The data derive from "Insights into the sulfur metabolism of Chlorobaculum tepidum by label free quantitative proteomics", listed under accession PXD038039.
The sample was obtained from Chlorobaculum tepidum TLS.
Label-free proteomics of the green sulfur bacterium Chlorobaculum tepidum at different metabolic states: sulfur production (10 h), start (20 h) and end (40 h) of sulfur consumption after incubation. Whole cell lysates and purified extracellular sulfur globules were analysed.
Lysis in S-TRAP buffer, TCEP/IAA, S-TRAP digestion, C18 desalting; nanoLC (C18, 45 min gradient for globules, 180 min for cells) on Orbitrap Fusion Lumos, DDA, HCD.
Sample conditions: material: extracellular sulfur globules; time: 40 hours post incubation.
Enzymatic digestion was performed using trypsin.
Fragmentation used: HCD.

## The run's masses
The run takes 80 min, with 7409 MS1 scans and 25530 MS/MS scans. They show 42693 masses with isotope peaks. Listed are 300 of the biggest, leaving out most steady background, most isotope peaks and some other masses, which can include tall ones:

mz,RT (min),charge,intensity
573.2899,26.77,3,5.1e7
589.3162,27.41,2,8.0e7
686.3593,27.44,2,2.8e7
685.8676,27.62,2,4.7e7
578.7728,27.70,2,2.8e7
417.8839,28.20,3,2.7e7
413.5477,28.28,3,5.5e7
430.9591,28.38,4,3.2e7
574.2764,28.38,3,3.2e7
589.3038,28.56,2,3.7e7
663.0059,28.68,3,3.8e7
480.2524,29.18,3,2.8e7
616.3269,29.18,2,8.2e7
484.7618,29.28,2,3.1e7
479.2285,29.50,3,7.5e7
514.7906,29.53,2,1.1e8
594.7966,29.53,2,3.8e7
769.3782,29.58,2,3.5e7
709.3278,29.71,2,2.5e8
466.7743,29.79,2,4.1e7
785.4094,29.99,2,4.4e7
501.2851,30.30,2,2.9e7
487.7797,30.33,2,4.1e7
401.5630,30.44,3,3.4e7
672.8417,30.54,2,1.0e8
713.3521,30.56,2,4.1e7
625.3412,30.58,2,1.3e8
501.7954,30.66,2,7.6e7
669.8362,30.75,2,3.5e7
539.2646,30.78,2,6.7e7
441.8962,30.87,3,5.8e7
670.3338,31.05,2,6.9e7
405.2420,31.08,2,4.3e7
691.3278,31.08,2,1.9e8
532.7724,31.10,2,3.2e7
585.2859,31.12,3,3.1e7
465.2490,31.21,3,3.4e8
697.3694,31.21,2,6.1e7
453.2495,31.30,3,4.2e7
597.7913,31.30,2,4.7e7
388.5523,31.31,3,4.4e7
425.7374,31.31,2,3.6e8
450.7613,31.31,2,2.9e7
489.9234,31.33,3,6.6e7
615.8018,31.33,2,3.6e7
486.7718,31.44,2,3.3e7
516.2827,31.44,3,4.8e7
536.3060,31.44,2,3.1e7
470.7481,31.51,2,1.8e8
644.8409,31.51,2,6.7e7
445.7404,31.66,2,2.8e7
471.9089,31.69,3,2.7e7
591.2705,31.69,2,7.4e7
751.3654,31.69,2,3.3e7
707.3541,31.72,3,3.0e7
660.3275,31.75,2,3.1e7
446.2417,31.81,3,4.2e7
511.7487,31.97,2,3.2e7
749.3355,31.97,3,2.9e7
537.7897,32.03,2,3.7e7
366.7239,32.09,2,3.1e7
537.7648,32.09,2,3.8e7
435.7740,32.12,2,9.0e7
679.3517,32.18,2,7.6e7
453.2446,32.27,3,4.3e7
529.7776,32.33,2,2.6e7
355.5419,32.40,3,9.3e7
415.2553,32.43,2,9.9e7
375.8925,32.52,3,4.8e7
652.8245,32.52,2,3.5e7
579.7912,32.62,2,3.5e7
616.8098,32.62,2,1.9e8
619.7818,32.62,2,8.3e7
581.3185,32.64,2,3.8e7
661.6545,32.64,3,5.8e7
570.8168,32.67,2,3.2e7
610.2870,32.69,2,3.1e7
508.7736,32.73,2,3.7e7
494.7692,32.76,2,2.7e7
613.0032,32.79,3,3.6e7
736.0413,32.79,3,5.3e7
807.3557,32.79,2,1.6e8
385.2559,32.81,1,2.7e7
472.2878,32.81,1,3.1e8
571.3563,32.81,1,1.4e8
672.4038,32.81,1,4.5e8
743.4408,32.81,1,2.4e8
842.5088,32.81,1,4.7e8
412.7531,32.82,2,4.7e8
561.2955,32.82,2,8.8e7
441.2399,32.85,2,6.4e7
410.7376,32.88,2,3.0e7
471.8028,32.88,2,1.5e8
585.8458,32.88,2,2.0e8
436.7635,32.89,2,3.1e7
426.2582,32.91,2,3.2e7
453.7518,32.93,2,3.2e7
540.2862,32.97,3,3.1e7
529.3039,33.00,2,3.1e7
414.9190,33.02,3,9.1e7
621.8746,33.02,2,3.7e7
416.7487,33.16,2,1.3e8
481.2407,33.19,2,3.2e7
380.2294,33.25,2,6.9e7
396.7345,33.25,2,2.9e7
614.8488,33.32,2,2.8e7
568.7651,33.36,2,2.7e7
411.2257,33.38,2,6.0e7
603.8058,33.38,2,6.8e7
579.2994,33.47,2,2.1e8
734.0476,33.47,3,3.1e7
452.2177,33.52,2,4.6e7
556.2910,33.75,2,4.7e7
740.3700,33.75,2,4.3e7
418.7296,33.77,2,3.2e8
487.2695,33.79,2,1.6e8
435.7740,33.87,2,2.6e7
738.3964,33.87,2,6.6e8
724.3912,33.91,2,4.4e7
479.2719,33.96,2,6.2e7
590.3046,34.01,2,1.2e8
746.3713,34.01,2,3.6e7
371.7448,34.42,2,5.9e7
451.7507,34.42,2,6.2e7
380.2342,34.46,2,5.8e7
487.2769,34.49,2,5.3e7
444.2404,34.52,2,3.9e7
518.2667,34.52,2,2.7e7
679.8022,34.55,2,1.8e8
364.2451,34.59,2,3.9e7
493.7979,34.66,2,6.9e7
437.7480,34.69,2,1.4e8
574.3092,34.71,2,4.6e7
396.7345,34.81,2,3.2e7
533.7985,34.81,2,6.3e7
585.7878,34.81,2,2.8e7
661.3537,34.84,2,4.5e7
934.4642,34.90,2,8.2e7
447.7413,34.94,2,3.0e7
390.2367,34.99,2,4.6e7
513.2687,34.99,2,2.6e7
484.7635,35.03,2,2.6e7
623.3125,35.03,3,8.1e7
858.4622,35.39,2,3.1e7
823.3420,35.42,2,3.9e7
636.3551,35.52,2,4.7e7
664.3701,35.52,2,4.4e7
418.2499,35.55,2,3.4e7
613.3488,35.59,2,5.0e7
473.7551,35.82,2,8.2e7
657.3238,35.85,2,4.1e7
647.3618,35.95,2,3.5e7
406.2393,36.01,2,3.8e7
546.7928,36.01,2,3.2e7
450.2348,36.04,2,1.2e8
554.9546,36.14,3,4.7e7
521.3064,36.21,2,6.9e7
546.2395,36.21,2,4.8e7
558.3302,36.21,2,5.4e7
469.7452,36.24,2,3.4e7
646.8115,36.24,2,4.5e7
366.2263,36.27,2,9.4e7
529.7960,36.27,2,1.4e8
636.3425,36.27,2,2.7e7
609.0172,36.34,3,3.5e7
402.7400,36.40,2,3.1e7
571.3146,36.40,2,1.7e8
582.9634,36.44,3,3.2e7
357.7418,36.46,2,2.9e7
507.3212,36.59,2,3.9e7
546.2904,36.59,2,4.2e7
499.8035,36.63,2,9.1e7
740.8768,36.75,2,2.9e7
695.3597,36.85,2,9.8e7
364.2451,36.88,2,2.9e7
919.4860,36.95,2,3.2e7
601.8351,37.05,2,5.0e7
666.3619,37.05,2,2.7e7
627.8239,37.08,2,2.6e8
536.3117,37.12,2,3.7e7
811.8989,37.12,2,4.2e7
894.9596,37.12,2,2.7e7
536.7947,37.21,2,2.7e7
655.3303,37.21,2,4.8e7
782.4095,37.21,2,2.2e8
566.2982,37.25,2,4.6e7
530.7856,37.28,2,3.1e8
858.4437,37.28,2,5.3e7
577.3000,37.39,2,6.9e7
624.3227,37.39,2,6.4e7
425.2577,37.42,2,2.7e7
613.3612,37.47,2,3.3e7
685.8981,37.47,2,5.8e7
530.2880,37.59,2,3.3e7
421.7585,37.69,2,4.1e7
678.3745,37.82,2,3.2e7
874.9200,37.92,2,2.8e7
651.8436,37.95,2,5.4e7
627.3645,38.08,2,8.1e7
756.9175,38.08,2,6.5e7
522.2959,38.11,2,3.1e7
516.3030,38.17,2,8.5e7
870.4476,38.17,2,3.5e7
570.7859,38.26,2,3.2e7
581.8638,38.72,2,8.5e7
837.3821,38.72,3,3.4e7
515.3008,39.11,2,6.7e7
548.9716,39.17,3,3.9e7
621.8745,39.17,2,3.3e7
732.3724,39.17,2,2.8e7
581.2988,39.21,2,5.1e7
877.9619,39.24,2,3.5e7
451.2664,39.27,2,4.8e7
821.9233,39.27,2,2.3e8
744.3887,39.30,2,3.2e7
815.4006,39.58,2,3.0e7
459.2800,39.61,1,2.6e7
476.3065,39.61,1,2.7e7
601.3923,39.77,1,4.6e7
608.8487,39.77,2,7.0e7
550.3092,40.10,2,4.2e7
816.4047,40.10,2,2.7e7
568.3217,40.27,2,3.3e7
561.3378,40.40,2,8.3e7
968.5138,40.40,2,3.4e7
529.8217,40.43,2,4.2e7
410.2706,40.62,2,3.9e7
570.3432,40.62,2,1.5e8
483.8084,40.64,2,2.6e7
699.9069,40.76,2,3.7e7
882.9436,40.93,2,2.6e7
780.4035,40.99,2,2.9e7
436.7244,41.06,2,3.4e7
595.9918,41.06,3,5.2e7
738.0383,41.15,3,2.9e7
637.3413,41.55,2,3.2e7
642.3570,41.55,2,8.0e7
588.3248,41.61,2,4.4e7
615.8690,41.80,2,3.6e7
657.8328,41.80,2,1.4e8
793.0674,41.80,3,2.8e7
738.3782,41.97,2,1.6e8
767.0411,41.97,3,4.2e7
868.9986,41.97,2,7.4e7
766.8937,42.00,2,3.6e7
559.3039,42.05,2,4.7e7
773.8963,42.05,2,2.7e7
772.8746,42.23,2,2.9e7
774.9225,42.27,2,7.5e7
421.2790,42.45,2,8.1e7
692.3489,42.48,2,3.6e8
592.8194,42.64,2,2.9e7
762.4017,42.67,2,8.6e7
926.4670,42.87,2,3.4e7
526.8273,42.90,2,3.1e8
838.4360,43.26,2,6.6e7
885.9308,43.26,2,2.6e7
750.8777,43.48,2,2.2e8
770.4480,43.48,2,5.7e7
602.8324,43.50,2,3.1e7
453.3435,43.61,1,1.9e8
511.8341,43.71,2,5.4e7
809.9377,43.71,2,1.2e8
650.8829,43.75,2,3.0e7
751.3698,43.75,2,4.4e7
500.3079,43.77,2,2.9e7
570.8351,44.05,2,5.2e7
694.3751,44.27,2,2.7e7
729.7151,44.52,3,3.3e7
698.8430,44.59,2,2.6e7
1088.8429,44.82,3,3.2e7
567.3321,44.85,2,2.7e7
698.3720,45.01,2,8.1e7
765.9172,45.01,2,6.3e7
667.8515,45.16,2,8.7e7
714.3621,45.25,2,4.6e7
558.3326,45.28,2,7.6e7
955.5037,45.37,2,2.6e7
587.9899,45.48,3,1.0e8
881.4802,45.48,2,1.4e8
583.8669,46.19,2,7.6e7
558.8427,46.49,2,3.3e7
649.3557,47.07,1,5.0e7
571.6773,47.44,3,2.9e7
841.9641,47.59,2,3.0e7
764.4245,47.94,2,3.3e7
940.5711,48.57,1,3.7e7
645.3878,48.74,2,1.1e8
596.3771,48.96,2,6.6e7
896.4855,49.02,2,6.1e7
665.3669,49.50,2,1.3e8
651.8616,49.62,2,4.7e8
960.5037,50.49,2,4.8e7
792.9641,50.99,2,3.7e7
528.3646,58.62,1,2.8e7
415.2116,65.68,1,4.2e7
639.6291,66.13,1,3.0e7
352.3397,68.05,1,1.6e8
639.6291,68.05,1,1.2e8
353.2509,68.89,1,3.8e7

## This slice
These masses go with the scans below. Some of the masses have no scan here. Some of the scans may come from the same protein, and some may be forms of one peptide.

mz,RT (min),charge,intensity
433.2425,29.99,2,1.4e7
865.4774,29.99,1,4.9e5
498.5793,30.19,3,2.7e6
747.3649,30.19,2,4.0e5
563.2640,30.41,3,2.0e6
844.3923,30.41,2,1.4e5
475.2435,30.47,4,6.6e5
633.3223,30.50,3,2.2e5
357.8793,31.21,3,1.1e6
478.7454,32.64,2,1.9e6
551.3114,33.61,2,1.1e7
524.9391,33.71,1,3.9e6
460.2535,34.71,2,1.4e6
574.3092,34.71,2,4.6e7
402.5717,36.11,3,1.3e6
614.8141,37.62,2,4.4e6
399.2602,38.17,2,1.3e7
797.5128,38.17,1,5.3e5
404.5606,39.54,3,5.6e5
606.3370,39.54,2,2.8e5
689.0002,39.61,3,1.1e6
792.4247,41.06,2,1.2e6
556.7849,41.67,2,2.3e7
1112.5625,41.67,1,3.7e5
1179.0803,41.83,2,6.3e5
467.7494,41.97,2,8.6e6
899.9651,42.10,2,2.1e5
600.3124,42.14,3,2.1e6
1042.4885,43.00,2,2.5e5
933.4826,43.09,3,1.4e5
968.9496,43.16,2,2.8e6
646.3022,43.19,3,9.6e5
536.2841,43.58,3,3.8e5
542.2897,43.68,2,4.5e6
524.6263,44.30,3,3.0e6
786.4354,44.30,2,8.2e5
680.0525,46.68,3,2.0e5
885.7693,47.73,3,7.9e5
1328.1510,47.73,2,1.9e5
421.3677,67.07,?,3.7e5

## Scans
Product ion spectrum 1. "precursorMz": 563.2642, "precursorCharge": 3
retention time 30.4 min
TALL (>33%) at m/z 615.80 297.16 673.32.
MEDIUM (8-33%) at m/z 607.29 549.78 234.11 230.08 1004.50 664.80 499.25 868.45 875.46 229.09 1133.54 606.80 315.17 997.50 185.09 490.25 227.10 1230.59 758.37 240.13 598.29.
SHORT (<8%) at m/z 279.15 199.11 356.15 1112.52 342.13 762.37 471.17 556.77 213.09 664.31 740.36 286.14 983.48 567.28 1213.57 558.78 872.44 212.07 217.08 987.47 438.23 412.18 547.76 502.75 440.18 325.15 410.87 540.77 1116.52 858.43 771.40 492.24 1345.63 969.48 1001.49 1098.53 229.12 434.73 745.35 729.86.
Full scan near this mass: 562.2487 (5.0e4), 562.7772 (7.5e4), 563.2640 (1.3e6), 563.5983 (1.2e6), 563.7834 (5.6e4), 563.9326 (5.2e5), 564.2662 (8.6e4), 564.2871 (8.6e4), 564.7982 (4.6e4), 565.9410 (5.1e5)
Sequence: GDGIDPEEIRDKETN (confidence 0.99)
Peak identities:
234.11,y2
762.37,y6
875.46,y7
438.23,y7 2+
1004.50,y8
502.75,y8 2+
1133.54,y9
567.28,y9 2+
1230.59,y10
615.80,y10 2+
1345.63,y11
673.32,y11 2+
729.86,y12 2+
758.37,y13 2+
230.08,b3
217.08,y2-NH3
745.35,y6-NH3
858.43,y7-NH3
987.47,y8-NH3
1116.52,y9-NH3
1213.57,y10-NH3
606.80,y10-H2O 2+
607.29,y10-NH3 2+
664.31,y11-H2O 2+
664.80,y11-NH3 2+
212.07,b3-H2O
325.15,b4-H2O
440.18,b5-H2O
185.09,internal-DP-CO
199.11,internal-PE-CO
213.09,internal-DP
227.10,internal-PE
229.12,internal-ID
286.14,internal-DGI
342.13,internal-DPE
356.15,internal-PEE
471.17,internal-DPEE
740.36,internal-PEEIRD

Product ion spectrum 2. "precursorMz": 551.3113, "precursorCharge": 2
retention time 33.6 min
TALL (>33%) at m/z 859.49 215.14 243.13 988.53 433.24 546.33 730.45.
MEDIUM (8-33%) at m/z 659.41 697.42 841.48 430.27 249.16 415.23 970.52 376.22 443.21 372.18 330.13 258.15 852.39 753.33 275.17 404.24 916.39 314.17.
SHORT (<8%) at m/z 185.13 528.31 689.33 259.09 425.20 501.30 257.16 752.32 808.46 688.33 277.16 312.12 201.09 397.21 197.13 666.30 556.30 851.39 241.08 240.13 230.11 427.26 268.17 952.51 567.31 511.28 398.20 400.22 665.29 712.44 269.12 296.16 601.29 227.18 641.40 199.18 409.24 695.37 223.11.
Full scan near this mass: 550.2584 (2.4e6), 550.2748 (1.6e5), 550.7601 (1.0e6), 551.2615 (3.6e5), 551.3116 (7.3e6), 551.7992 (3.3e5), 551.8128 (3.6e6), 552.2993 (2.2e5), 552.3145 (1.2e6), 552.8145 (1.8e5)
Sequence: IEEALLGTQK (confidence 0.99)
Peak identities:
275.17,y2
376.22,y3
433.24,y4
546.33,y5
659.41,y6
730.45,y7
859.49,y8
988.53,y9
243.13,b2
372.18,b3
443.21,b4
556.30,b5
257.16,y2-H2O
258.15,y2-NH3
415.23,y4-H2O
528.31,y5-H2O
641.40,y6-H2O
712.44,y7-H2O
841.48,y8-H2O
970.52,y9-H2O
425.20,b4-H2O
215.14,a2
185.13,internal-AL
199.18,internal-LL-CO
201.09,internal-EA
227.18,internal-LL
230.11,internal-TQ
241.08,internal-EE-H2O
259.09,internal-EE
296.16,internal-EAL-H2O
312.12,internal-EEA-H2O
314.17,internal-EAL
330.13,internal-EEA
400.22,internal-LGTQ
427.26,internal-EALL

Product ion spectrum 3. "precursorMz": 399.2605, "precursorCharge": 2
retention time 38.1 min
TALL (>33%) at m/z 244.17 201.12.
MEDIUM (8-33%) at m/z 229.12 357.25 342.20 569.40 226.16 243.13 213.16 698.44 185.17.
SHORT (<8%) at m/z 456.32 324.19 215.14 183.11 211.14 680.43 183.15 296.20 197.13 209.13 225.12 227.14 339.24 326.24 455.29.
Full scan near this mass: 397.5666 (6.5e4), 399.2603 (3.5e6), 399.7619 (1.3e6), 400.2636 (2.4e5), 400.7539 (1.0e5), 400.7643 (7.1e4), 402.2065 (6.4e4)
Sequence: VELVLPK (confidence 0.99)
Peak identities:
244.17,y2
357.25,y3
456.32,y4
569.40,y5
698.44,y6
229.12,b2
342.20,b3
226.16,y2-H2O
227.14,y2-NH3
339.24,y3-H2O
680.43,y6-H2O
324.19,b3-H2O
201.12,a2
183.15,internal-LP-CO
185.17,internal-LV-CO
211.14,internal-LP
213.16,internal-LV
215.14,internal-EL-CO
225.12,internal-EL-H2O
243.13,internal-EL
326.24,internal-LVL
455.29,internal-ELVL

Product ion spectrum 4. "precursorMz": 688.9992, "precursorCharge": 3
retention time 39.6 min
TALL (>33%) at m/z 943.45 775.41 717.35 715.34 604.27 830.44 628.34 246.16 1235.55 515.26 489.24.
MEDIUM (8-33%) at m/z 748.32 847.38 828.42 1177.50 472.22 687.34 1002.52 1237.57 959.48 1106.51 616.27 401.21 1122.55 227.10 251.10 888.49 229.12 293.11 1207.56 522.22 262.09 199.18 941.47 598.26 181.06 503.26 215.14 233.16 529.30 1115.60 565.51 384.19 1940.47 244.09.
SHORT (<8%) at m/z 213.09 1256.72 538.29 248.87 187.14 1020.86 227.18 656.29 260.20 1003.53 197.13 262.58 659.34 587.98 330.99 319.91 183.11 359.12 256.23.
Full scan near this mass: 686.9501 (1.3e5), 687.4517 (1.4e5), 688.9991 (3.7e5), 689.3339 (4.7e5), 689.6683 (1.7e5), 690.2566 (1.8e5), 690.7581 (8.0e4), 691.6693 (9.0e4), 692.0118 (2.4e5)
Sequence: KDYDPEVESNIFINPER (confidence 0.99)
Peak identities:
401.21,y3
515.26,y4
628.34,y5
775.41,y6
888.49,y7
659.34,y11 2+
522.22,b4
748.32,b6
847.38,b7
1177.50,b10
384.19,y3-NH3
227.10,b2-NH3
656.29,internal-PEVESN

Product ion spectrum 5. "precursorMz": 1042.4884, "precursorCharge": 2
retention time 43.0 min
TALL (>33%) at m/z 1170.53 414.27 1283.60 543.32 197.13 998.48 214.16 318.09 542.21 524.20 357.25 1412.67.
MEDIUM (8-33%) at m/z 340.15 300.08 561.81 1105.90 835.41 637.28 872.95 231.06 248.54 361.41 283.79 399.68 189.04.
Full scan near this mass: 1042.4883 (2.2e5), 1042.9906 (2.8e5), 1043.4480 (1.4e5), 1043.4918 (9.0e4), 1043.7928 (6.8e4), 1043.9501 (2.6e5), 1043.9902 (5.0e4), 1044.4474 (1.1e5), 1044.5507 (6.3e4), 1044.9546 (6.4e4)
Sequence: QIDDSLELGDYYEEGPIK (confidence 0.90)
Peak identities:
357.25,y3
414.27,y4
543.32,y5
835.41,y7
998.48,y8
1170.53,y10
1283.60,y11
1412.67,y12
340.15,b3-NH3
542.21,b5-NH3
214.16,a2
231.06,internal-DD
300.08,internal-DDS-H2O
318.09,internal-DDS

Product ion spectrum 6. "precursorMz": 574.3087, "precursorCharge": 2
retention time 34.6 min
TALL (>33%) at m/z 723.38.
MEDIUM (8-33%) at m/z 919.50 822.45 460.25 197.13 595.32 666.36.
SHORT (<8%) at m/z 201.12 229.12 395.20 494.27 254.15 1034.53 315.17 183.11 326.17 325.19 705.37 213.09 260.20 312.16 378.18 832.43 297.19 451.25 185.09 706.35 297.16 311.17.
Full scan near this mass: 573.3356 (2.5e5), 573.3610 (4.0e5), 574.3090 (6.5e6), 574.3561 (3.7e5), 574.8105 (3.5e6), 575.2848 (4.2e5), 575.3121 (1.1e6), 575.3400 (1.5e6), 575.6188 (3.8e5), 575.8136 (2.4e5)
Sequence: IDPVGATVGYR (confidence 0.99)
Peak identities:
395.20,y3
494.27,y4
595.32,y5
666.36,y6
723.38,y7
822.45,y8
919.50,y9
460.25,y9 2+
1034.53,y10
229.12,b2
326.17,b3
378.18,y3-NH3
705.37,y7-H2O
706.35,y7-NH3
451.25,y9-H2O 2+
201.12,a2
185.09,internal-DP-CO
197.13,internal-PV
213.09,internal-DP
254.15,internal-PVG
312.16,internal-DPV
325.19,internal-PVGA

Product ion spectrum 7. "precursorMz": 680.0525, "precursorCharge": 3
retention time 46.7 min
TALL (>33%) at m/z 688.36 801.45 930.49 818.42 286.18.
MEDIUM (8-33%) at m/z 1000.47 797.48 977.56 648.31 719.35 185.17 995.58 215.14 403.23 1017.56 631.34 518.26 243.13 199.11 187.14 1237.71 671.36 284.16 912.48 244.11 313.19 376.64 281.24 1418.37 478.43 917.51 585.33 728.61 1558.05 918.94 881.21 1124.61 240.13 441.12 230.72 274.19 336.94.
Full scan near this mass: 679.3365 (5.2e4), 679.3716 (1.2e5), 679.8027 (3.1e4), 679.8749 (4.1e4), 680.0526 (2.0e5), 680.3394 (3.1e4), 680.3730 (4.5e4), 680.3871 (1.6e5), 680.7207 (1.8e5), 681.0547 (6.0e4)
Sequence: IVKEVDLPTIEIGLDEVR (confidence 0.99)
Peak identities:
274.19,y2
403.23,y3
518.26,y4
631.34,y5
688.36,y6
801.45,y7
930.49,y8
797.48,b7
995.58,b9
1237.71,b11
912.48,y8-H2O
977.56,b9-H2O
185.17,a2
187.14,internal-TI-CO
199.11,internal-PT
215.14,internal-TI
243.13,internal-IE

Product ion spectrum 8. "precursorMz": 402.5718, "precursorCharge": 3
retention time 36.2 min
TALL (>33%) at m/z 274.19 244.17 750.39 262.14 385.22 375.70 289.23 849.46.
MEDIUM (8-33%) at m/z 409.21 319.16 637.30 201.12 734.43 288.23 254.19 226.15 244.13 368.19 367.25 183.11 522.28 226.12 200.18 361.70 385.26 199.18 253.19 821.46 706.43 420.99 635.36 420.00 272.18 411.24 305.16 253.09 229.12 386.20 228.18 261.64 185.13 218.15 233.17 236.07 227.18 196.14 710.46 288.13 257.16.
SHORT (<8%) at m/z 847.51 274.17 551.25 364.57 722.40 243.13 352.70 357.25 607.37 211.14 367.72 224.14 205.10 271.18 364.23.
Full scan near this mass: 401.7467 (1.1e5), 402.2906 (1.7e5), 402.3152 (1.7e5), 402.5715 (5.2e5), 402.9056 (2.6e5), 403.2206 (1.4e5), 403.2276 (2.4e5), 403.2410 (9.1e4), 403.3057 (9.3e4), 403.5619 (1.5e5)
Against scan 3, this peptide measures about 408.19 Da heavier. The peaks in common include that scan's y2 and y3. Moved by the same mass: that scan's b2 to 637.30 (b5 here), b3 to 750.39 (b6 here).
Sequence: DHRVELVLPK (confidence 0.99)
Peak identities:
244.17,y2
357.25,y3
364.23,y9 3+
253.09,b2
205.10,b3 2+
637.30,b5
319.16,b5 2+
750.39,b6
375.70,b6 2+
849.46,b7
226.15,y2-H2O
722.40,a6
821.46,a7
385.22,internal-RVE
364.57,y9 3+ iso1

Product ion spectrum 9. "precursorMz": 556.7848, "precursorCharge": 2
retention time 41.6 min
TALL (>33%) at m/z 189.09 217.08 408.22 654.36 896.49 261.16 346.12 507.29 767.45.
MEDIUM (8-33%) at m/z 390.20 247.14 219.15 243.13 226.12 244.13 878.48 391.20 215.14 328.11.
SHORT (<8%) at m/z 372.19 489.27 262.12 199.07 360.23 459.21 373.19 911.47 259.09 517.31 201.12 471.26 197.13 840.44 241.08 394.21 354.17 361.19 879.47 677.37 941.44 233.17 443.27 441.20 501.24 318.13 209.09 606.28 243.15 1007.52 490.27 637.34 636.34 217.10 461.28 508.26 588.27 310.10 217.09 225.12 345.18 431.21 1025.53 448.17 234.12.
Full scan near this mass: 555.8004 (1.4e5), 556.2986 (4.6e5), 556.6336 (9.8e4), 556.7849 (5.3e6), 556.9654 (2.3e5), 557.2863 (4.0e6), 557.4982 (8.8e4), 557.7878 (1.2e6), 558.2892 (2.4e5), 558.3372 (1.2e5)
Sequence: SEELFVFNK (confidence 0.99)
Peak identities:
261.16,y2
408.22,y3
507.29,y4
654.36,y5
767.45,y6
896.49,y7
1025.53,y8
217.08,b2
346.12,b3
459.21,b4
606.28,b5
243.15,y2-H2O
244.13,y2-NH3
391.20,y3-NH3
490.27,y4-NH3
637.34,y5-NH3
878.48,y7-H2O
879.47,y7-NH3
1007.52,y8-H2O
199.07,b2-H2O
328.11,b3-H2O
441.20,b4-H2O
588.27,b5-H2O
189.09,a2
318.13,a3
431.21,a4
215.14,internal-EL-CO
219.15,internal-FV-CO
225.12,internal-EL-H2O
234.12,internal-FN-CO
241.08,internal-EE-H2O
243.13,internal-EL
247.14,internal-FV
259.09,internal-EE
262.12,internal-FN
360.23,internal-LFV
361.19,internal-VFN
372.19,internal-ELF-H2O
390.20,internal-ELF
394.21,internal-FVF
489.27,internal-ELFV
508.26,internal-FVFN

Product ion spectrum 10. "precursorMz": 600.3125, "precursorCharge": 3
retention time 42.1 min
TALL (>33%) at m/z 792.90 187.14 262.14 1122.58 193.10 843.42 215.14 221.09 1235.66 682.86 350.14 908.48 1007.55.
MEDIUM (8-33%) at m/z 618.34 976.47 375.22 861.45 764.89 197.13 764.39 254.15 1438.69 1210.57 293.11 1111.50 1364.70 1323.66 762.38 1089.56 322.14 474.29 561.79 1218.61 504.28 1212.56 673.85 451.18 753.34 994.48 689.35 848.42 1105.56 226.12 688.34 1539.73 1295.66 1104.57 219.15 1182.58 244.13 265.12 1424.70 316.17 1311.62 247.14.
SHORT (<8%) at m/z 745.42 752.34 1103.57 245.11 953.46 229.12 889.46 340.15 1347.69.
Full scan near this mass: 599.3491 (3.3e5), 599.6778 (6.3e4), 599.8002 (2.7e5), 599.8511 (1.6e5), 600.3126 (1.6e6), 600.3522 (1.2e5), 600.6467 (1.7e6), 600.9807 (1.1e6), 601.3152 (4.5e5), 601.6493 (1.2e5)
Sequence: LTGYEIDVYRDVIDK (confidence 0.99)
Peak identities:
262.14,y2
375.22,y3
474.29,y4
745.42,y6
908.48,y7
1007.55,y8
504.28,y8 2+
1122.58,y9
561.79,y9 2+
1235.66,y10
618.34,y10 2+
1364.70,y11
682.86,y11 2+
764.39,y12 2+
792.90,y13 2+
843.42,y14 2+
215.14,b2
1424.70,b12
244.13,y2-H2O
245.11,y2-NH3
1104.57,y9-H2O
1105.56,y9-NH3
673.85,y11-H2O 2+
197.13,b2-H2O
254.15,b3-H2O
187.14,a2
193.10,internal-GY-CO
221.09,internal-GY
229.12,internal-ID
265.12,internal-YE-CO
293.11,internal-YE
322.14,internal-TGY
350.14,internal-GYE
451.18,internal-TGYE
764.89,y12 2+ iso1

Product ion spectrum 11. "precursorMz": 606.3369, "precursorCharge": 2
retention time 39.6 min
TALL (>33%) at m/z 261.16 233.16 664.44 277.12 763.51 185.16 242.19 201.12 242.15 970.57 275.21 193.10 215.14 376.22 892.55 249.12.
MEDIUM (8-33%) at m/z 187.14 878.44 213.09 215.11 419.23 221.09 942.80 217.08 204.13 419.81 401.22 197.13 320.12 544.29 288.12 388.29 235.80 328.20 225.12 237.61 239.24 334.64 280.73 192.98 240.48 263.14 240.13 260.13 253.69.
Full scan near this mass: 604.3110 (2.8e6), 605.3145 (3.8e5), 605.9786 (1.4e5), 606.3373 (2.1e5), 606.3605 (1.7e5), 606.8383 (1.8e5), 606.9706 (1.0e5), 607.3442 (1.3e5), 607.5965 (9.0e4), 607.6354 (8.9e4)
Sequence: GDFEVYILKK (confidence 0.99)
Peak identities:
275.21,y2
388.29,y3
664.44,y5
763.51,y6
892.55,y7
320.12,b3

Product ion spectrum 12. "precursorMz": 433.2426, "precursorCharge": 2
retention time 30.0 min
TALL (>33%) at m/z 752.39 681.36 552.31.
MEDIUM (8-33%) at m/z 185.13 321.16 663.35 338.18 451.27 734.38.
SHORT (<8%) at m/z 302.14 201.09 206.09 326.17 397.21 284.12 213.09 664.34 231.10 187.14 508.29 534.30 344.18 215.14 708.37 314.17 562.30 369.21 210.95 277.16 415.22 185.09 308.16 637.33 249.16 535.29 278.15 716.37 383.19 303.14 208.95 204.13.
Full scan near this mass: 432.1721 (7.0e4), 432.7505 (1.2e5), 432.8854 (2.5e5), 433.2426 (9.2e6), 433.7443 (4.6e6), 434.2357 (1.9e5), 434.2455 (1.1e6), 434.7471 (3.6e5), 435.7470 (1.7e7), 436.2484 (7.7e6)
Sequence: IAETIYR (confidence 0.99)
Peak identities:
338.18,y2
451.27,y3
552.31,y4
681.36,y5
752.39,y6
185.13,b2
314.17,b3
415.22,b4
321.16,y2-NH3
534.30,y4-H2O
535.29,y4-NH3
663.35,y5-H2O
734.38,y6-H2O
397.21,b4-H2O
187.14,internal-TI-CO
201.09,internal-AE
213.09,internal-ET-H2O
215.14,internal-TI
231.10,internal-ET
249.16,internal-IY-CO
277.16,internal-IY
284.12,internal-AET-H2O
302.14,internal-AET
326.17,internal-ETI-H2O
344.18,internal-ETI

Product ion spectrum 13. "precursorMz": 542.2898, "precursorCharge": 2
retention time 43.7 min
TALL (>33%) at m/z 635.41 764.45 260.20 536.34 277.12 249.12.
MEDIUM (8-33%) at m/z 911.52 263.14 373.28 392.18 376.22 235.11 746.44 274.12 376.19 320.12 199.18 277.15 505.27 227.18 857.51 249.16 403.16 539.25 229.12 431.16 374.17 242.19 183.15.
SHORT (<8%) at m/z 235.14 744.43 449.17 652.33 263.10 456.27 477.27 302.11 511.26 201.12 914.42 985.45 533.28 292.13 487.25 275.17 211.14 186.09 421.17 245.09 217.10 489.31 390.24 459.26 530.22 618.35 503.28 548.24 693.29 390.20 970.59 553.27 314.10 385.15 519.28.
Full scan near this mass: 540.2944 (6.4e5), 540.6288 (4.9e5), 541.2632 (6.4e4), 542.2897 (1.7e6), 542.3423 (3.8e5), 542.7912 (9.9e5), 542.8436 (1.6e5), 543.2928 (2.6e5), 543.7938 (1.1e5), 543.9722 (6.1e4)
Against scan 11, this peptide measures about 128.09 Da lighter. Recurring here: that scan's b3. Shifted by that mass: that scan's y3 to 260.20 (y2 here), y5 to 536.34 (y4 here), y6 to 635.41 (y5 here), y7 to 764.45 (y6 here).
Sequence: GDFEVYILK (confidence 0.99)
Peak identities:
260.20,y2
373.28,y3
536.34,y4
635.41,y5
764.45,y6
911.52,y7
456.27,y7 2+
320.12,b3
449.17,b4
548.24,b5
242.19,y2-H2O
746.44,y6-H2O
505.27,y8-NH3 2+
302.11,b3-H2O
431.16,b4-H2O
530.22,b5-H2O
693.29,b6-H2O
292.13,a3
421.17,a4
533.28,precursor-H2O 2+
199.18,internal-IL-CO
201.12,internal-EV-CO
227.18,internal-IL
229.12,internal-EV
235.11,internal-DF-CO
235.14,internal-VY-CO
249.12,internal-FE-CO
249.16,internal-YI-CO
263.10,internal-DF
263.14,internal-VY
277.12,internal-FE
277.15,internal-YI
374.17,internal-EVY-H2O
376.19,internal-FEV
376.22,internal-VYI
390.24,internal-YIL
392.18,internal-EVY
489.31,internal-VYIL
539.25,internal-FEVY

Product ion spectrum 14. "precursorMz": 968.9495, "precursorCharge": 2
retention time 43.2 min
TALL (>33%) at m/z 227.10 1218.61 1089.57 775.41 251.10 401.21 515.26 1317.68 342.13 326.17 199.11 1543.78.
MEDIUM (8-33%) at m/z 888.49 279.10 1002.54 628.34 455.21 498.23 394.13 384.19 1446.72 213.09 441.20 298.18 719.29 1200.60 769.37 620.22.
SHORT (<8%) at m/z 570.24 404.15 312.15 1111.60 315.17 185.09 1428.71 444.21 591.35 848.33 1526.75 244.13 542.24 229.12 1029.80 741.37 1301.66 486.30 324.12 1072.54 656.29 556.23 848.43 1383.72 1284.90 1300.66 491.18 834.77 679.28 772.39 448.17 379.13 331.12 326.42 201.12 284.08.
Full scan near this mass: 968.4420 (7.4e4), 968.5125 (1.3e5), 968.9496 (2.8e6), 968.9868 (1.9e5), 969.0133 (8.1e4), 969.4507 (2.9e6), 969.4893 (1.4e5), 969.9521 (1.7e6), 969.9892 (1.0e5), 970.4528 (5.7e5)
Against scan 4, this peptide measures about 128.09 Da lighter. Shared peaks include that scan's y3, y4, y5, y6 and y7. Moved by the same mass: scan 4's b4 to 394.13 (b3 here), b6 to 620.22 (b5 here), b7 to 719.29 (b6 here).
Sequence: DYDPEVESNIFINPER (confidence 0.99)
Peak identities:
401.21,y3
515.26,y4
628.34,y5
775.41,y6
888.49,y7
1002.54,y8
1089.57,y9
1218.61,y10
1317.68,y11
1446.72,y12
1543.78,y13
772.39,y13 2+
279.10,b2
394.13,b3
491.18,b4
620.22,b5
719.29,b6
848.33,b7
384.19,y3-NH3
498.23,y4-NH3
1072.54,y9-NH3
1200.60,y10-H2O
1300.66,y11-NH3
1428.71,y12-H2O
1526.75,y13-NH3
251.10,a2
185.09,internal-DP-CO
199.11,internal-PE-CO
201.12,internal-EV-CO
213.09,internal-DP
227.10,internal-PE
229.12,internal-EV
315.17,internal-SNI
324.12,internal-DPE-H2O
326.17,internal-PEV
331.12,internal-ESN
342.13,internal-DPE
441.20,internal-DPEV
444.21,internal-ESNI
455.21,internal-PEVE
542.24,internal-PEVES
656.29,internal-PEVESN
1301.66,y11-NH3 iso1

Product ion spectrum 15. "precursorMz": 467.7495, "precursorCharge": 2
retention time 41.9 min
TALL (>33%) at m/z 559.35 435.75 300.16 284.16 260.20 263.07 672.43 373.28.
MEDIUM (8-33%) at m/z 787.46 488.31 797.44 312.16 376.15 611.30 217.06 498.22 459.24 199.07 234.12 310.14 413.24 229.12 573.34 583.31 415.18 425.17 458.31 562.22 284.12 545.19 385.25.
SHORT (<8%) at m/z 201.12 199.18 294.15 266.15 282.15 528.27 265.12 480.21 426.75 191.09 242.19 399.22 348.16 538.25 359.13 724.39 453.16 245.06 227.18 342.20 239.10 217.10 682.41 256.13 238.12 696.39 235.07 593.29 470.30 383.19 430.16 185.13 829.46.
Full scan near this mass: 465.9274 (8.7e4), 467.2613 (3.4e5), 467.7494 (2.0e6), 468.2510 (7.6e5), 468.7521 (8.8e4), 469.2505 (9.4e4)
Sequence: M[+15.9949]DIADLLK (confidence 0.99)
Peak identities:
260.20,y2
373.28,y3
488.31,y4
559.35,y5
672.43,y6
787.46,y7
263.07,b2
376.15,b3
562.22,b5
242.19,y2-H2O
470.30,y4-H2O
199.07,b2-CH4SO
245.06,b2-H2O
312.16,b3-CH4SO
383.19,b4-CH4SO
498.22,b5-CH4SO
611.30,b6-CH4SO
724.39,b7-CH4SO
235.07,a2
348.16,a3
435.75,precursor-CH4SO 2+
459.24,precursor-NH3 2+
185.13,internal-IA
199.18,internal-LL-CO
201.12,internal-DI-CO
227.18,internal-LL
229.12,internal-DI
300.16,internal-DIA
342.20,internal-DLL
413.24,internal-IADL
415.18,internal-DIAD

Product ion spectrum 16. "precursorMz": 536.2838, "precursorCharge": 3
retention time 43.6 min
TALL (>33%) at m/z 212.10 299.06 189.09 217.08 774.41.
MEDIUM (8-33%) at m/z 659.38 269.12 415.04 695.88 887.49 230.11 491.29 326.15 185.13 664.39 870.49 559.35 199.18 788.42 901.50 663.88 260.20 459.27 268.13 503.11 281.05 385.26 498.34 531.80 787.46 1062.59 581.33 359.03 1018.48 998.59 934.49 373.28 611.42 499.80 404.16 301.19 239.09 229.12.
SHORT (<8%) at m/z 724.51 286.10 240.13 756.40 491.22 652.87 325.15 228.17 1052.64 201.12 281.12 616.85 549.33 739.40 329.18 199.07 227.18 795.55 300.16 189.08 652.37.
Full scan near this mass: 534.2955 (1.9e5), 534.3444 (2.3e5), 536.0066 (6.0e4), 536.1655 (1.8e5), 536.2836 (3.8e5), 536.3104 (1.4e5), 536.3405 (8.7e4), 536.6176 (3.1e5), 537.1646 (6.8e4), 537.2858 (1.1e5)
Relative to scan 15, the neutral mass is about 672.35 Da heavier. Shared peaks include that scan's y2, y3, y5 and y7.
Sequence: SESAAVKM[+15.9949]DIADLLK (confidence 0.99)
Peak identities:
260.20,y2
373.28,y3
559.35,y5
787.46,y7
934.49,y8
1062.59,y9
531.80,y9 2+
581.33,y10 2+
616.85,y11 2+
652.37,y12 2+
695.88,y13 2+
217.08,b2
870.49,y8-CH4SO
998.59,y9-CH4SO
499.80,y9-CH4SO 2+
549.33,y10-CH4SO 2+
663.88,y13-CH4SO 2+
199.07,b2-H2O
286.10,b3-H2O
189.09,a2
212.10,internal-SAA-H2O
230.11,internal-SAA
300.16,internal-DIA
329.18,internal-SAAV
652.87,y12 2+ iso1
664.39,y13-CH4SO 2+ iso1
Likely interfering peptide: LLAQKEQALIIPIR, charge 3, m/z 536.01; its peaks: b2 227.18, y3 385.26, y4 498.34, y5 611.42, y6 724.51, y7 795.55

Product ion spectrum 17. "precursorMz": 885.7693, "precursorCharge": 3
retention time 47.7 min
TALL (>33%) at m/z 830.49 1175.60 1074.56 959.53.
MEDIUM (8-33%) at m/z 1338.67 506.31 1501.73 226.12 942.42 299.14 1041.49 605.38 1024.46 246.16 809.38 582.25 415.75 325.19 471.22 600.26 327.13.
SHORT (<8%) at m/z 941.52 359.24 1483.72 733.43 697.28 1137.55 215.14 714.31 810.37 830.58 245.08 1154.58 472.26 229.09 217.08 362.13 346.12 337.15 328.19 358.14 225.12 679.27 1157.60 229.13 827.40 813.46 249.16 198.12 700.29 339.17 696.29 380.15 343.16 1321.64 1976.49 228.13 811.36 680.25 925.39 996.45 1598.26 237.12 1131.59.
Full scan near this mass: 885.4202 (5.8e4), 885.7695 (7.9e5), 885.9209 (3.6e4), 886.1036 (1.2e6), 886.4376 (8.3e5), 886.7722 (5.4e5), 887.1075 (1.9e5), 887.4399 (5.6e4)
Sequence: ELNNENIDVIYYTDEPQVFIAR (confidence 0.99)
Peak identities:
246.16,y2
359.24,y3
506.31,y4
605.38,y5
733.43,y6
830.49,y7
415.75,y7 2+
959.53,y8
1074.56,y9
1175.60,y10
1338.67,y11
1501.73,y12
471.22,b4
600.26,b5
714.31,b6
827.40,b7
942.42,b8
1041.49,b9
1154.58,b10
229.13,y2-NH3
813.46,y7-NH3
941.52,y8-H2O
1157.60,y10-H2O
1321.64,y11-NH3
1483.72,y12-H2O
225.12,b2-H2O
339.17,b3-H2O
582.25,b5-H2O
696.29,b6-H2O
697.28,b6-NH3
809.38,b7-H2O
810.37,b7-NH3
925.39,b8-NH3
1024.46,b9-NH3
1137.55,b10-NH3
215.14,a2
198.12,internal-PQ-CO
217.08,internal-TD
226.12,internal-PQ
228.13,internal-LN
229.09,internal-NN
245.08,internal-DE
299.14,internal-YY-CO
325.19,internal-PQV
327.13,internal-YY
328.19,internal-IDV
343.16,internal-NID
346.12,internal-TDE
358.14,internal-NNE
362.13,internal-YTD-H2O
380.15,internal-YTD
472.26,internal-PQVF

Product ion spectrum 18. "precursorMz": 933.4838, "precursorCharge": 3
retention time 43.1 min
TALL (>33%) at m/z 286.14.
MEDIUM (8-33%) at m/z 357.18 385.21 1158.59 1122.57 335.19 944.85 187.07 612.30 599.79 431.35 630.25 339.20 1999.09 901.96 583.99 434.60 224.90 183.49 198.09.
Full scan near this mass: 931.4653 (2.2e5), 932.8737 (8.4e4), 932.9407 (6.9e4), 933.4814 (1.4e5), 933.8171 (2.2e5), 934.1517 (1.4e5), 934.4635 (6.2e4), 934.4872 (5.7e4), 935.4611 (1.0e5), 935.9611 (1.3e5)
Sequence: VGEVVAGEVYQVRPNEVIFTYNTSK (confidence 0.90)
Peak identities:
335.19,y3
612.30,y5
357.18,y6 2+
1122.57,y19 2+
286.14,b3
385.21,b4
187.07,internal-GE

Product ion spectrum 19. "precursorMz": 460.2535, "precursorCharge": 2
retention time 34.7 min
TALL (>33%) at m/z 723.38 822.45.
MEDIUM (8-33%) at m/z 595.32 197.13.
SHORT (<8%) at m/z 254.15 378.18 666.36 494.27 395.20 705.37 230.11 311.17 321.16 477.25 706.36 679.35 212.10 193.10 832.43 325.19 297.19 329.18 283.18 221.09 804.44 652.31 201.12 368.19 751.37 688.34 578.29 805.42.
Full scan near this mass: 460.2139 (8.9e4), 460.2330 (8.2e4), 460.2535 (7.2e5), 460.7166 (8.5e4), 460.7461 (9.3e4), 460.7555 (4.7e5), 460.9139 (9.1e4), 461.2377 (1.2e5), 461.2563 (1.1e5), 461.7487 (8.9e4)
Against scan 6, this peptide measures about 228.11 Da lighter. The two peak together, so the shorter may have broken off the longer in the ion source. Recurring here: scan 6's y3, y4, y5, y6, y7 and y8.
Sequence: PVGATVGYR (confidence 0.99)
Peak identities:
395.20,y3
494.27,y4
595.32,y5
666.36,y6
723.38,y7
822.45,y8
197.13,b2
254.15,b3
325.19,b4
321.16,y2-NH3
378.18,y3-NH3
477.25,y4-NH3
578.29,y5-NH3
705.37,y7-H2O
706.36,y7-NH3
804.44,y8-H2O
805.42,y8-NH3
297.19,a4
193.10,internal-GY-CO
201.12,internal-TV
212.10,internal-GAT-H2O
221.09,internal-GY
230.11,internal-GAT
329.18,internal-VGAT

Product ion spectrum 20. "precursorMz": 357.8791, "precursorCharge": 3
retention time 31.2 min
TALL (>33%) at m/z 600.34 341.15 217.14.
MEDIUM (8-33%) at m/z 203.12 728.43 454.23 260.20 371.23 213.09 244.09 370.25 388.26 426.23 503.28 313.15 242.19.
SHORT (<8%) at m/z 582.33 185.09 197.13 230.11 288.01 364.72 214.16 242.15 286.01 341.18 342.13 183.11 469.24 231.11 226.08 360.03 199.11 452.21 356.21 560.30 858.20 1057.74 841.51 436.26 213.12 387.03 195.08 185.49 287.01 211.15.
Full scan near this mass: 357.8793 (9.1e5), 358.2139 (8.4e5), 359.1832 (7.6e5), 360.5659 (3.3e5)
Sequence: VMLKPDQIK (confidence 0.99)
Peak identities:
260.20,y2
388.26,y3
503.28,y4
600.34,y5
728.43,y6
364.72,y6 2+
841.51,y7
231.11,b2
242.19,y2-H2O
370.25,y3-H2O
371.23,y3-NH3
582.33,y5-H2O
356.21,y6-NH3 2+
203.12,a2
341.15,internal-PDQ
341.18,internal-KPD
454.23,internal-PDQI
469.24,internal-KPDQ

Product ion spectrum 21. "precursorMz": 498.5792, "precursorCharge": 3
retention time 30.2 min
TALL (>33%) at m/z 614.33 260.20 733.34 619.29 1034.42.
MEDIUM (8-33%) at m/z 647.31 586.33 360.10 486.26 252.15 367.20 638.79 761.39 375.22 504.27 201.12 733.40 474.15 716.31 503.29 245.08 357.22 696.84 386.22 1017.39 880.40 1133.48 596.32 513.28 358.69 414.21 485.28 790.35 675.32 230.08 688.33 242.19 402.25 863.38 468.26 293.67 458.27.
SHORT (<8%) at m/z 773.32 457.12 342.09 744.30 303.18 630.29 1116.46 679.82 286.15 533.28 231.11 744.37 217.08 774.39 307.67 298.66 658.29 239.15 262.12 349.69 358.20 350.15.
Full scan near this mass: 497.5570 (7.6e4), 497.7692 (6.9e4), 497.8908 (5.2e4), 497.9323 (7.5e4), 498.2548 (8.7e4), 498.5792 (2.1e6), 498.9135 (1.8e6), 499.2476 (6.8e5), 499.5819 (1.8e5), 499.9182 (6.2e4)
Sequence: TVREQFNDEDLK (confidence 0.99)
Peak identities:
260.20,y2
375.22,y3
504.27,y4
619.29,y5
733.34,y6
880.40,y7
647.31,y10 2+
696.84,y11 2+
201.12,b2
357.22,b3
486.26,b4
614.33,b5
307.67,b5 2+
761.39,b6
242.19,y2-H2O
358.20,y3-NH3
716.31,y6-NH3
863.38,y7-NH3
638.79,y10-NH3 2+
688.33,y11-NH3 2+
468.26,b4-H2O
596.32,b5-H2O
298.66,b5-H2O 2+
744.37,b6-NH3
458.27,a4
586.33,a5
733.40,a6
217.08,internal-DE-CO
230.08,internal-ND
245.08,internal-DE
262.12,internal-FN
286.15,internal-RE
342.09,internal-DED-H2O
360.10,internal-DED
414.21,internal-REQ
474.15,internal-NDED
513.28,internal-VREQ

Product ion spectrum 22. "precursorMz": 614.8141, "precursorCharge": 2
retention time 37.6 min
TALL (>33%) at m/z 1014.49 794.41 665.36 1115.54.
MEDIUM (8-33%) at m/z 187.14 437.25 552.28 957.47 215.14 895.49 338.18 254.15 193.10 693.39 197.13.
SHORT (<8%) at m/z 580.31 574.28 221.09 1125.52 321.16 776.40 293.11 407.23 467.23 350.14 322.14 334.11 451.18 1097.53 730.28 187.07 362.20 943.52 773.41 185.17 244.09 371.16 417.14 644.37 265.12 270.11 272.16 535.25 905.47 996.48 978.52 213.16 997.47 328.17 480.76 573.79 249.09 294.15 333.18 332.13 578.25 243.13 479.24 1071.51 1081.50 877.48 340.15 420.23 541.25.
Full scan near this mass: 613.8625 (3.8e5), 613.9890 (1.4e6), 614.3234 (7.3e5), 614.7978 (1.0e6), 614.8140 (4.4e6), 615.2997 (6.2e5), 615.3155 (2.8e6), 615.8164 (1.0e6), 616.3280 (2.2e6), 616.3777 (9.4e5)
Relative to scan 10, this peptide measures about 570.30 Da lighter. Recurring here: that scan's b2. Moved by the same mass, divided by the ion's charge: that scan's y7 to 338.18 (y2 here), y8 to 437.25 (y3 here), y9 to 552.28 (y4 here), y10 to 665.36 (y5 here), y10 2+ to 333.18 (y5 2+ here).
Sequence: LTGYEIDVYR (confidence 0.99)
Peak identities:
338.18,y2
437.25,y3
552.28,y4
665.36,y5
333.18,y5 2+
794.41,y6
957.47,y7
479.24,y7 2+
1014.49,y8
1115.54,y9
215.14,b2
272.16,b3
321.16,y2-NH3
420.23,y3-NH3
535.25,y4-NH3
776.40,y6-H2O
996.48,y8-H2O
997.47,y8-NH3
1097.53,y9-H2O
197.13,b2-H2O
254.15,b3-H2O
187.14,a2
193.10,internal-GY-CO
221.09,internal-GY
243.13,internal-EI
265.12,internal-YE-CO
293.11,internal-YE
322.14,internal-TGY
332.13,internal-GYE-H2O
350.14,internal-GYE
451.18,internal-TGYE
Likely interfering peptide: DAM[+15.9949]TTLLEYR, charge 2, m/z 614.80; its peaks: b2 187.07, b3 334.11, y3 467.23, y4 580.31, y5 693.39, y7 895.49

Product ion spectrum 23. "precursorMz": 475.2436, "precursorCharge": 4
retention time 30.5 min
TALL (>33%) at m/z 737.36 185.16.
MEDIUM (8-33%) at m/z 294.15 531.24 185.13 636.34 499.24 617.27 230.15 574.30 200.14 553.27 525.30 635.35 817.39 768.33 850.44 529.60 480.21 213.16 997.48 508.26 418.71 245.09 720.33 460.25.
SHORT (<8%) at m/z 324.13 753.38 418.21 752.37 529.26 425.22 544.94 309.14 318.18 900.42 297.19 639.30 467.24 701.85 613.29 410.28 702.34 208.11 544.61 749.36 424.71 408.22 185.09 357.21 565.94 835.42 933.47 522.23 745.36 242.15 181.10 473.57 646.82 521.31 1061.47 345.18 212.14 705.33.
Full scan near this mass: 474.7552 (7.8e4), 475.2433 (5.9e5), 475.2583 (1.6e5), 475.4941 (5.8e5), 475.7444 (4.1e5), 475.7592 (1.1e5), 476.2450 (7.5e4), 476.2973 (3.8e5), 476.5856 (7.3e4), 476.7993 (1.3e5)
Sequence: ALQPAKIDPM[+15.9949]TVHADM[+15.9949]K (confidence 0.90)
Peak identities:
294.15,y2
480.21,y4
617.27,y5
309.14,y5 2+
817.39,y7
1061.47,y9
531.24,y9 2+
529.26,y14 3+
185.13,b2
230.15,y2-CH4SO
345.18,y3-CH4SO
553.27,y5-CH4SO
753.38,y7-CH4SO
900.42,y8-CH4SO
997.48,y9-CH4SO
499.24,y9-CH4SO 2+
522.23,y9-H2O 2+
297.19,internal-PAK
324.13,internal-HAD
357.21,internal-KID
410.28,internal-PAKI
525.30,internal-PAKID
529.60,y14 3+ iso1

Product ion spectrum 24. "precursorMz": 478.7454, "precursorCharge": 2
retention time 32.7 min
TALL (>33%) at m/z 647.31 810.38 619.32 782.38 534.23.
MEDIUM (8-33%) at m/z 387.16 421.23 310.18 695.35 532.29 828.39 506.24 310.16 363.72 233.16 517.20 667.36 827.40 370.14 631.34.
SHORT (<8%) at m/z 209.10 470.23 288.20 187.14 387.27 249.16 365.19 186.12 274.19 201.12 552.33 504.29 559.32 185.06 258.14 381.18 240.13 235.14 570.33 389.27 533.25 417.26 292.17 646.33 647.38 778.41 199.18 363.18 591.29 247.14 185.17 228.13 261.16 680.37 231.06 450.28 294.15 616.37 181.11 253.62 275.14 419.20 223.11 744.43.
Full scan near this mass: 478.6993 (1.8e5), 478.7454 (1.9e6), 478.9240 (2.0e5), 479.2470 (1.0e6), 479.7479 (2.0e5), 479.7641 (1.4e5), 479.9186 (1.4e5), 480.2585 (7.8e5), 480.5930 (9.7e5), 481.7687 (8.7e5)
Sequence: DDRFLYK (confidence 0.99)
Peak identities:
310.18,y2
570.33,y4
363.72,y5 2+
421.23,y6 2+
231.06,b2
387.16,b3
534.23,b4
647.31,b5
810.38,b6
292.17,y2-H2O
370.14,b3-NH3
517.20,b4-NH3
506.24,a4
619.32,a5
782.38,a6
470.23,precursor-NH3 2+
233.16,internal-FL-CO
261.16,internal-FL
417.26,internal-RFL
419.20,internal-DRF
532.29,internal-DRFL

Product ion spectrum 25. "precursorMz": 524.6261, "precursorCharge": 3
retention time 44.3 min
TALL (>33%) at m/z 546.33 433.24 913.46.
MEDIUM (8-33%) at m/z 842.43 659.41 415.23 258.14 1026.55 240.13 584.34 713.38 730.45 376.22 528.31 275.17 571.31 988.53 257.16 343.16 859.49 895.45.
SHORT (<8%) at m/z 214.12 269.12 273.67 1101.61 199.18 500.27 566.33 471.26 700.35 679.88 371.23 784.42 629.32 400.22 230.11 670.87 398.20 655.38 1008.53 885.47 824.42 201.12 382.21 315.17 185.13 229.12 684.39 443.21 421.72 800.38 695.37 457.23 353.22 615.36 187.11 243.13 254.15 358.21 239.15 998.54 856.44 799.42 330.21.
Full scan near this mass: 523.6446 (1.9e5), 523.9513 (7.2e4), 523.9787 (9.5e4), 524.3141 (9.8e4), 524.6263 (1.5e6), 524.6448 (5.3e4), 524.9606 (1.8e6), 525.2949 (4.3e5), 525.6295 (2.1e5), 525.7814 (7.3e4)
Relative to scan 2, this peptide measures about 470.25 Da heavier. Shared peaks include scan 2's y2, y3, y4, y5, y6, y7, y8 and y9. Moved by the same mass: scan 2's b2 to 713.38 (b7 here), b3 to 842.43 (b8 here), b4 to 913.46 (b9 here), b5 to 1026.55 (b10 here).
Sequence: GGVEKIEEALLGTQK (confidence 0.99)
Peak identities:
275.17,y2
376.22,y3
433.24,y4
546.33,y5
273.67,y5 2+
659.41,y6
330.21,y6 2+
730.45,y7
859.49,y8
988.53,y9
1101.61,y10
615.36,y11 2+
679.88,y12 2+
214.12,b3
343.16,b4
471.26,b5
584.34,b6
713.38,b7
842.43,b8
421.72,b8 2+
913.46,b9
457.23,b9 2+
1026.55,b10
257.16,y2-H2O
258.14,y2-NH3
358.21,y3-H2O
415.23,y4-H2O
528.31,y5-H2O
670.87,y12-H2O 2+
566.33,b6-H2O
695.37,b7-H2O
824.42,b8-H2O
895.45,b9-H2O
1008.53,b10-H2O
315.17,a4
885.47,a9
185.13,internal-AL
201.12,internal-VE-CO
229.12,internal-VE
230.11,internal-TQ
243.13,internal-IE
353.22,internal-EKI-H2O
371.23,internal-EKI
400.22,internal-LGTQ
443.21,internal-IEEA
500.27,internal-EKIE

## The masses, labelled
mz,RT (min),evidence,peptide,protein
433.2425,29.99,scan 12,IAETIYR,nusA
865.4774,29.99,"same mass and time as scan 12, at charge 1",IAETIYR,nusA
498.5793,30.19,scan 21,TVREQFNDEDLK,nusA
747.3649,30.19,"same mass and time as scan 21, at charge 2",TVREQFNDEDLK,nusA
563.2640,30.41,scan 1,GDGIDPEEIRDKETN,nusA
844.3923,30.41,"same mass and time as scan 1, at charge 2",GDGIDPEEIRDKETN,nusA
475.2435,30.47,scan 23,ALQPAKIDPM[+15.9949]TVHADM[+15.9949]K,nusA
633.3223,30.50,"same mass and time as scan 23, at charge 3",ALQPAKIDPM[+15.9949]TVHADM[+15.9949]K,nusA
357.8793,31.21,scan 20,VMLKPDQIK,nusA
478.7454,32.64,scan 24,DDRFLYK,nusA
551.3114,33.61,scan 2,IEEALLGTQK,nusA
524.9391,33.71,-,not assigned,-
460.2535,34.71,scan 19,PVGATVGYR,nusA
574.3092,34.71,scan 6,IDPVGATVGYR,nusA
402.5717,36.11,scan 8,DHRVELVLPK,nusA
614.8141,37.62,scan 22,LTGYEIDVYR,nusA
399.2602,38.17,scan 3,VELVLPK,nusA
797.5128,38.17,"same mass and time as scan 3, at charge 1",VELVLPK,nusA
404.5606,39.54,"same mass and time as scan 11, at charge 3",GDFEVYILKK,nusA
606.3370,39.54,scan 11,GDFEVYILKK,nusA
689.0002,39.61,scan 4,KDYDPEVESNIFINPER,nusA
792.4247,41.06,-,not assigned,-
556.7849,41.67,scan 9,SEELFVFNK,nusA
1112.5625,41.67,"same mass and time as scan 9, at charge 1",SEELFVFNK,nusA
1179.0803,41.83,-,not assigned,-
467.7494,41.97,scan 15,M[+15.9949]DIADLLK,nusA
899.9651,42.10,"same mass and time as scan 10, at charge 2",LTGYEIDVYRDVIDK,nusA
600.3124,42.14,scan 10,LTGYEIDVYRDVIDK,nusA
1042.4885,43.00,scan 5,QIDDSLELGDYYEEGPIK,nusA
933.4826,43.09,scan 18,VGEVVAGEVYQVRPNEVIFTYNTSK,nusA
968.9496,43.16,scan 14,DYDPEVESNIFINPER,nusA
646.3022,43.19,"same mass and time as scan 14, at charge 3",DYDPEVESNIFINPER,nusA
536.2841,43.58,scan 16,SESAAVKM[+15.9949]DIADLLK,nusA
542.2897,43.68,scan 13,GDFEVYILK,nusA
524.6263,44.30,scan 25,GGVEKIEEALLGTQK,nusA
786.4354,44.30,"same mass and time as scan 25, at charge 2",GGVEKIEEALLGTQK,nusA
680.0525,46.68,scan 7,IVKEVDLPTIEIGLDEVR,nusA
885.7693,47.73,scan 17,ELNNENIDVIYYTDEPQVFIAR,nusA
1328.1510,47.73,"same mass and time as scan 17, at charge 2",ELNNENIDVIYYTDEPQVFIAR,nusA
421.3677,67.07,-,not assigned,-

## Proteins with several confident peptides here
- Scans 1, 2, 3, 4, 5, 6, 7, 8, 9, 10, 11, 12, 13, 14, 15, 16, 17, 18, 19, 20, 21, 22, 23, 24 and 25: 25 peptides of Transcription termination/antitermination protein NusA (nusA, Q8KFT2). These scans cover residues 35-49, 58-120, 157-191, 245-251, 289-299, 309-347, 353-361, 377-391, 430-453, 476-494 and 507-521 of its 521 residues.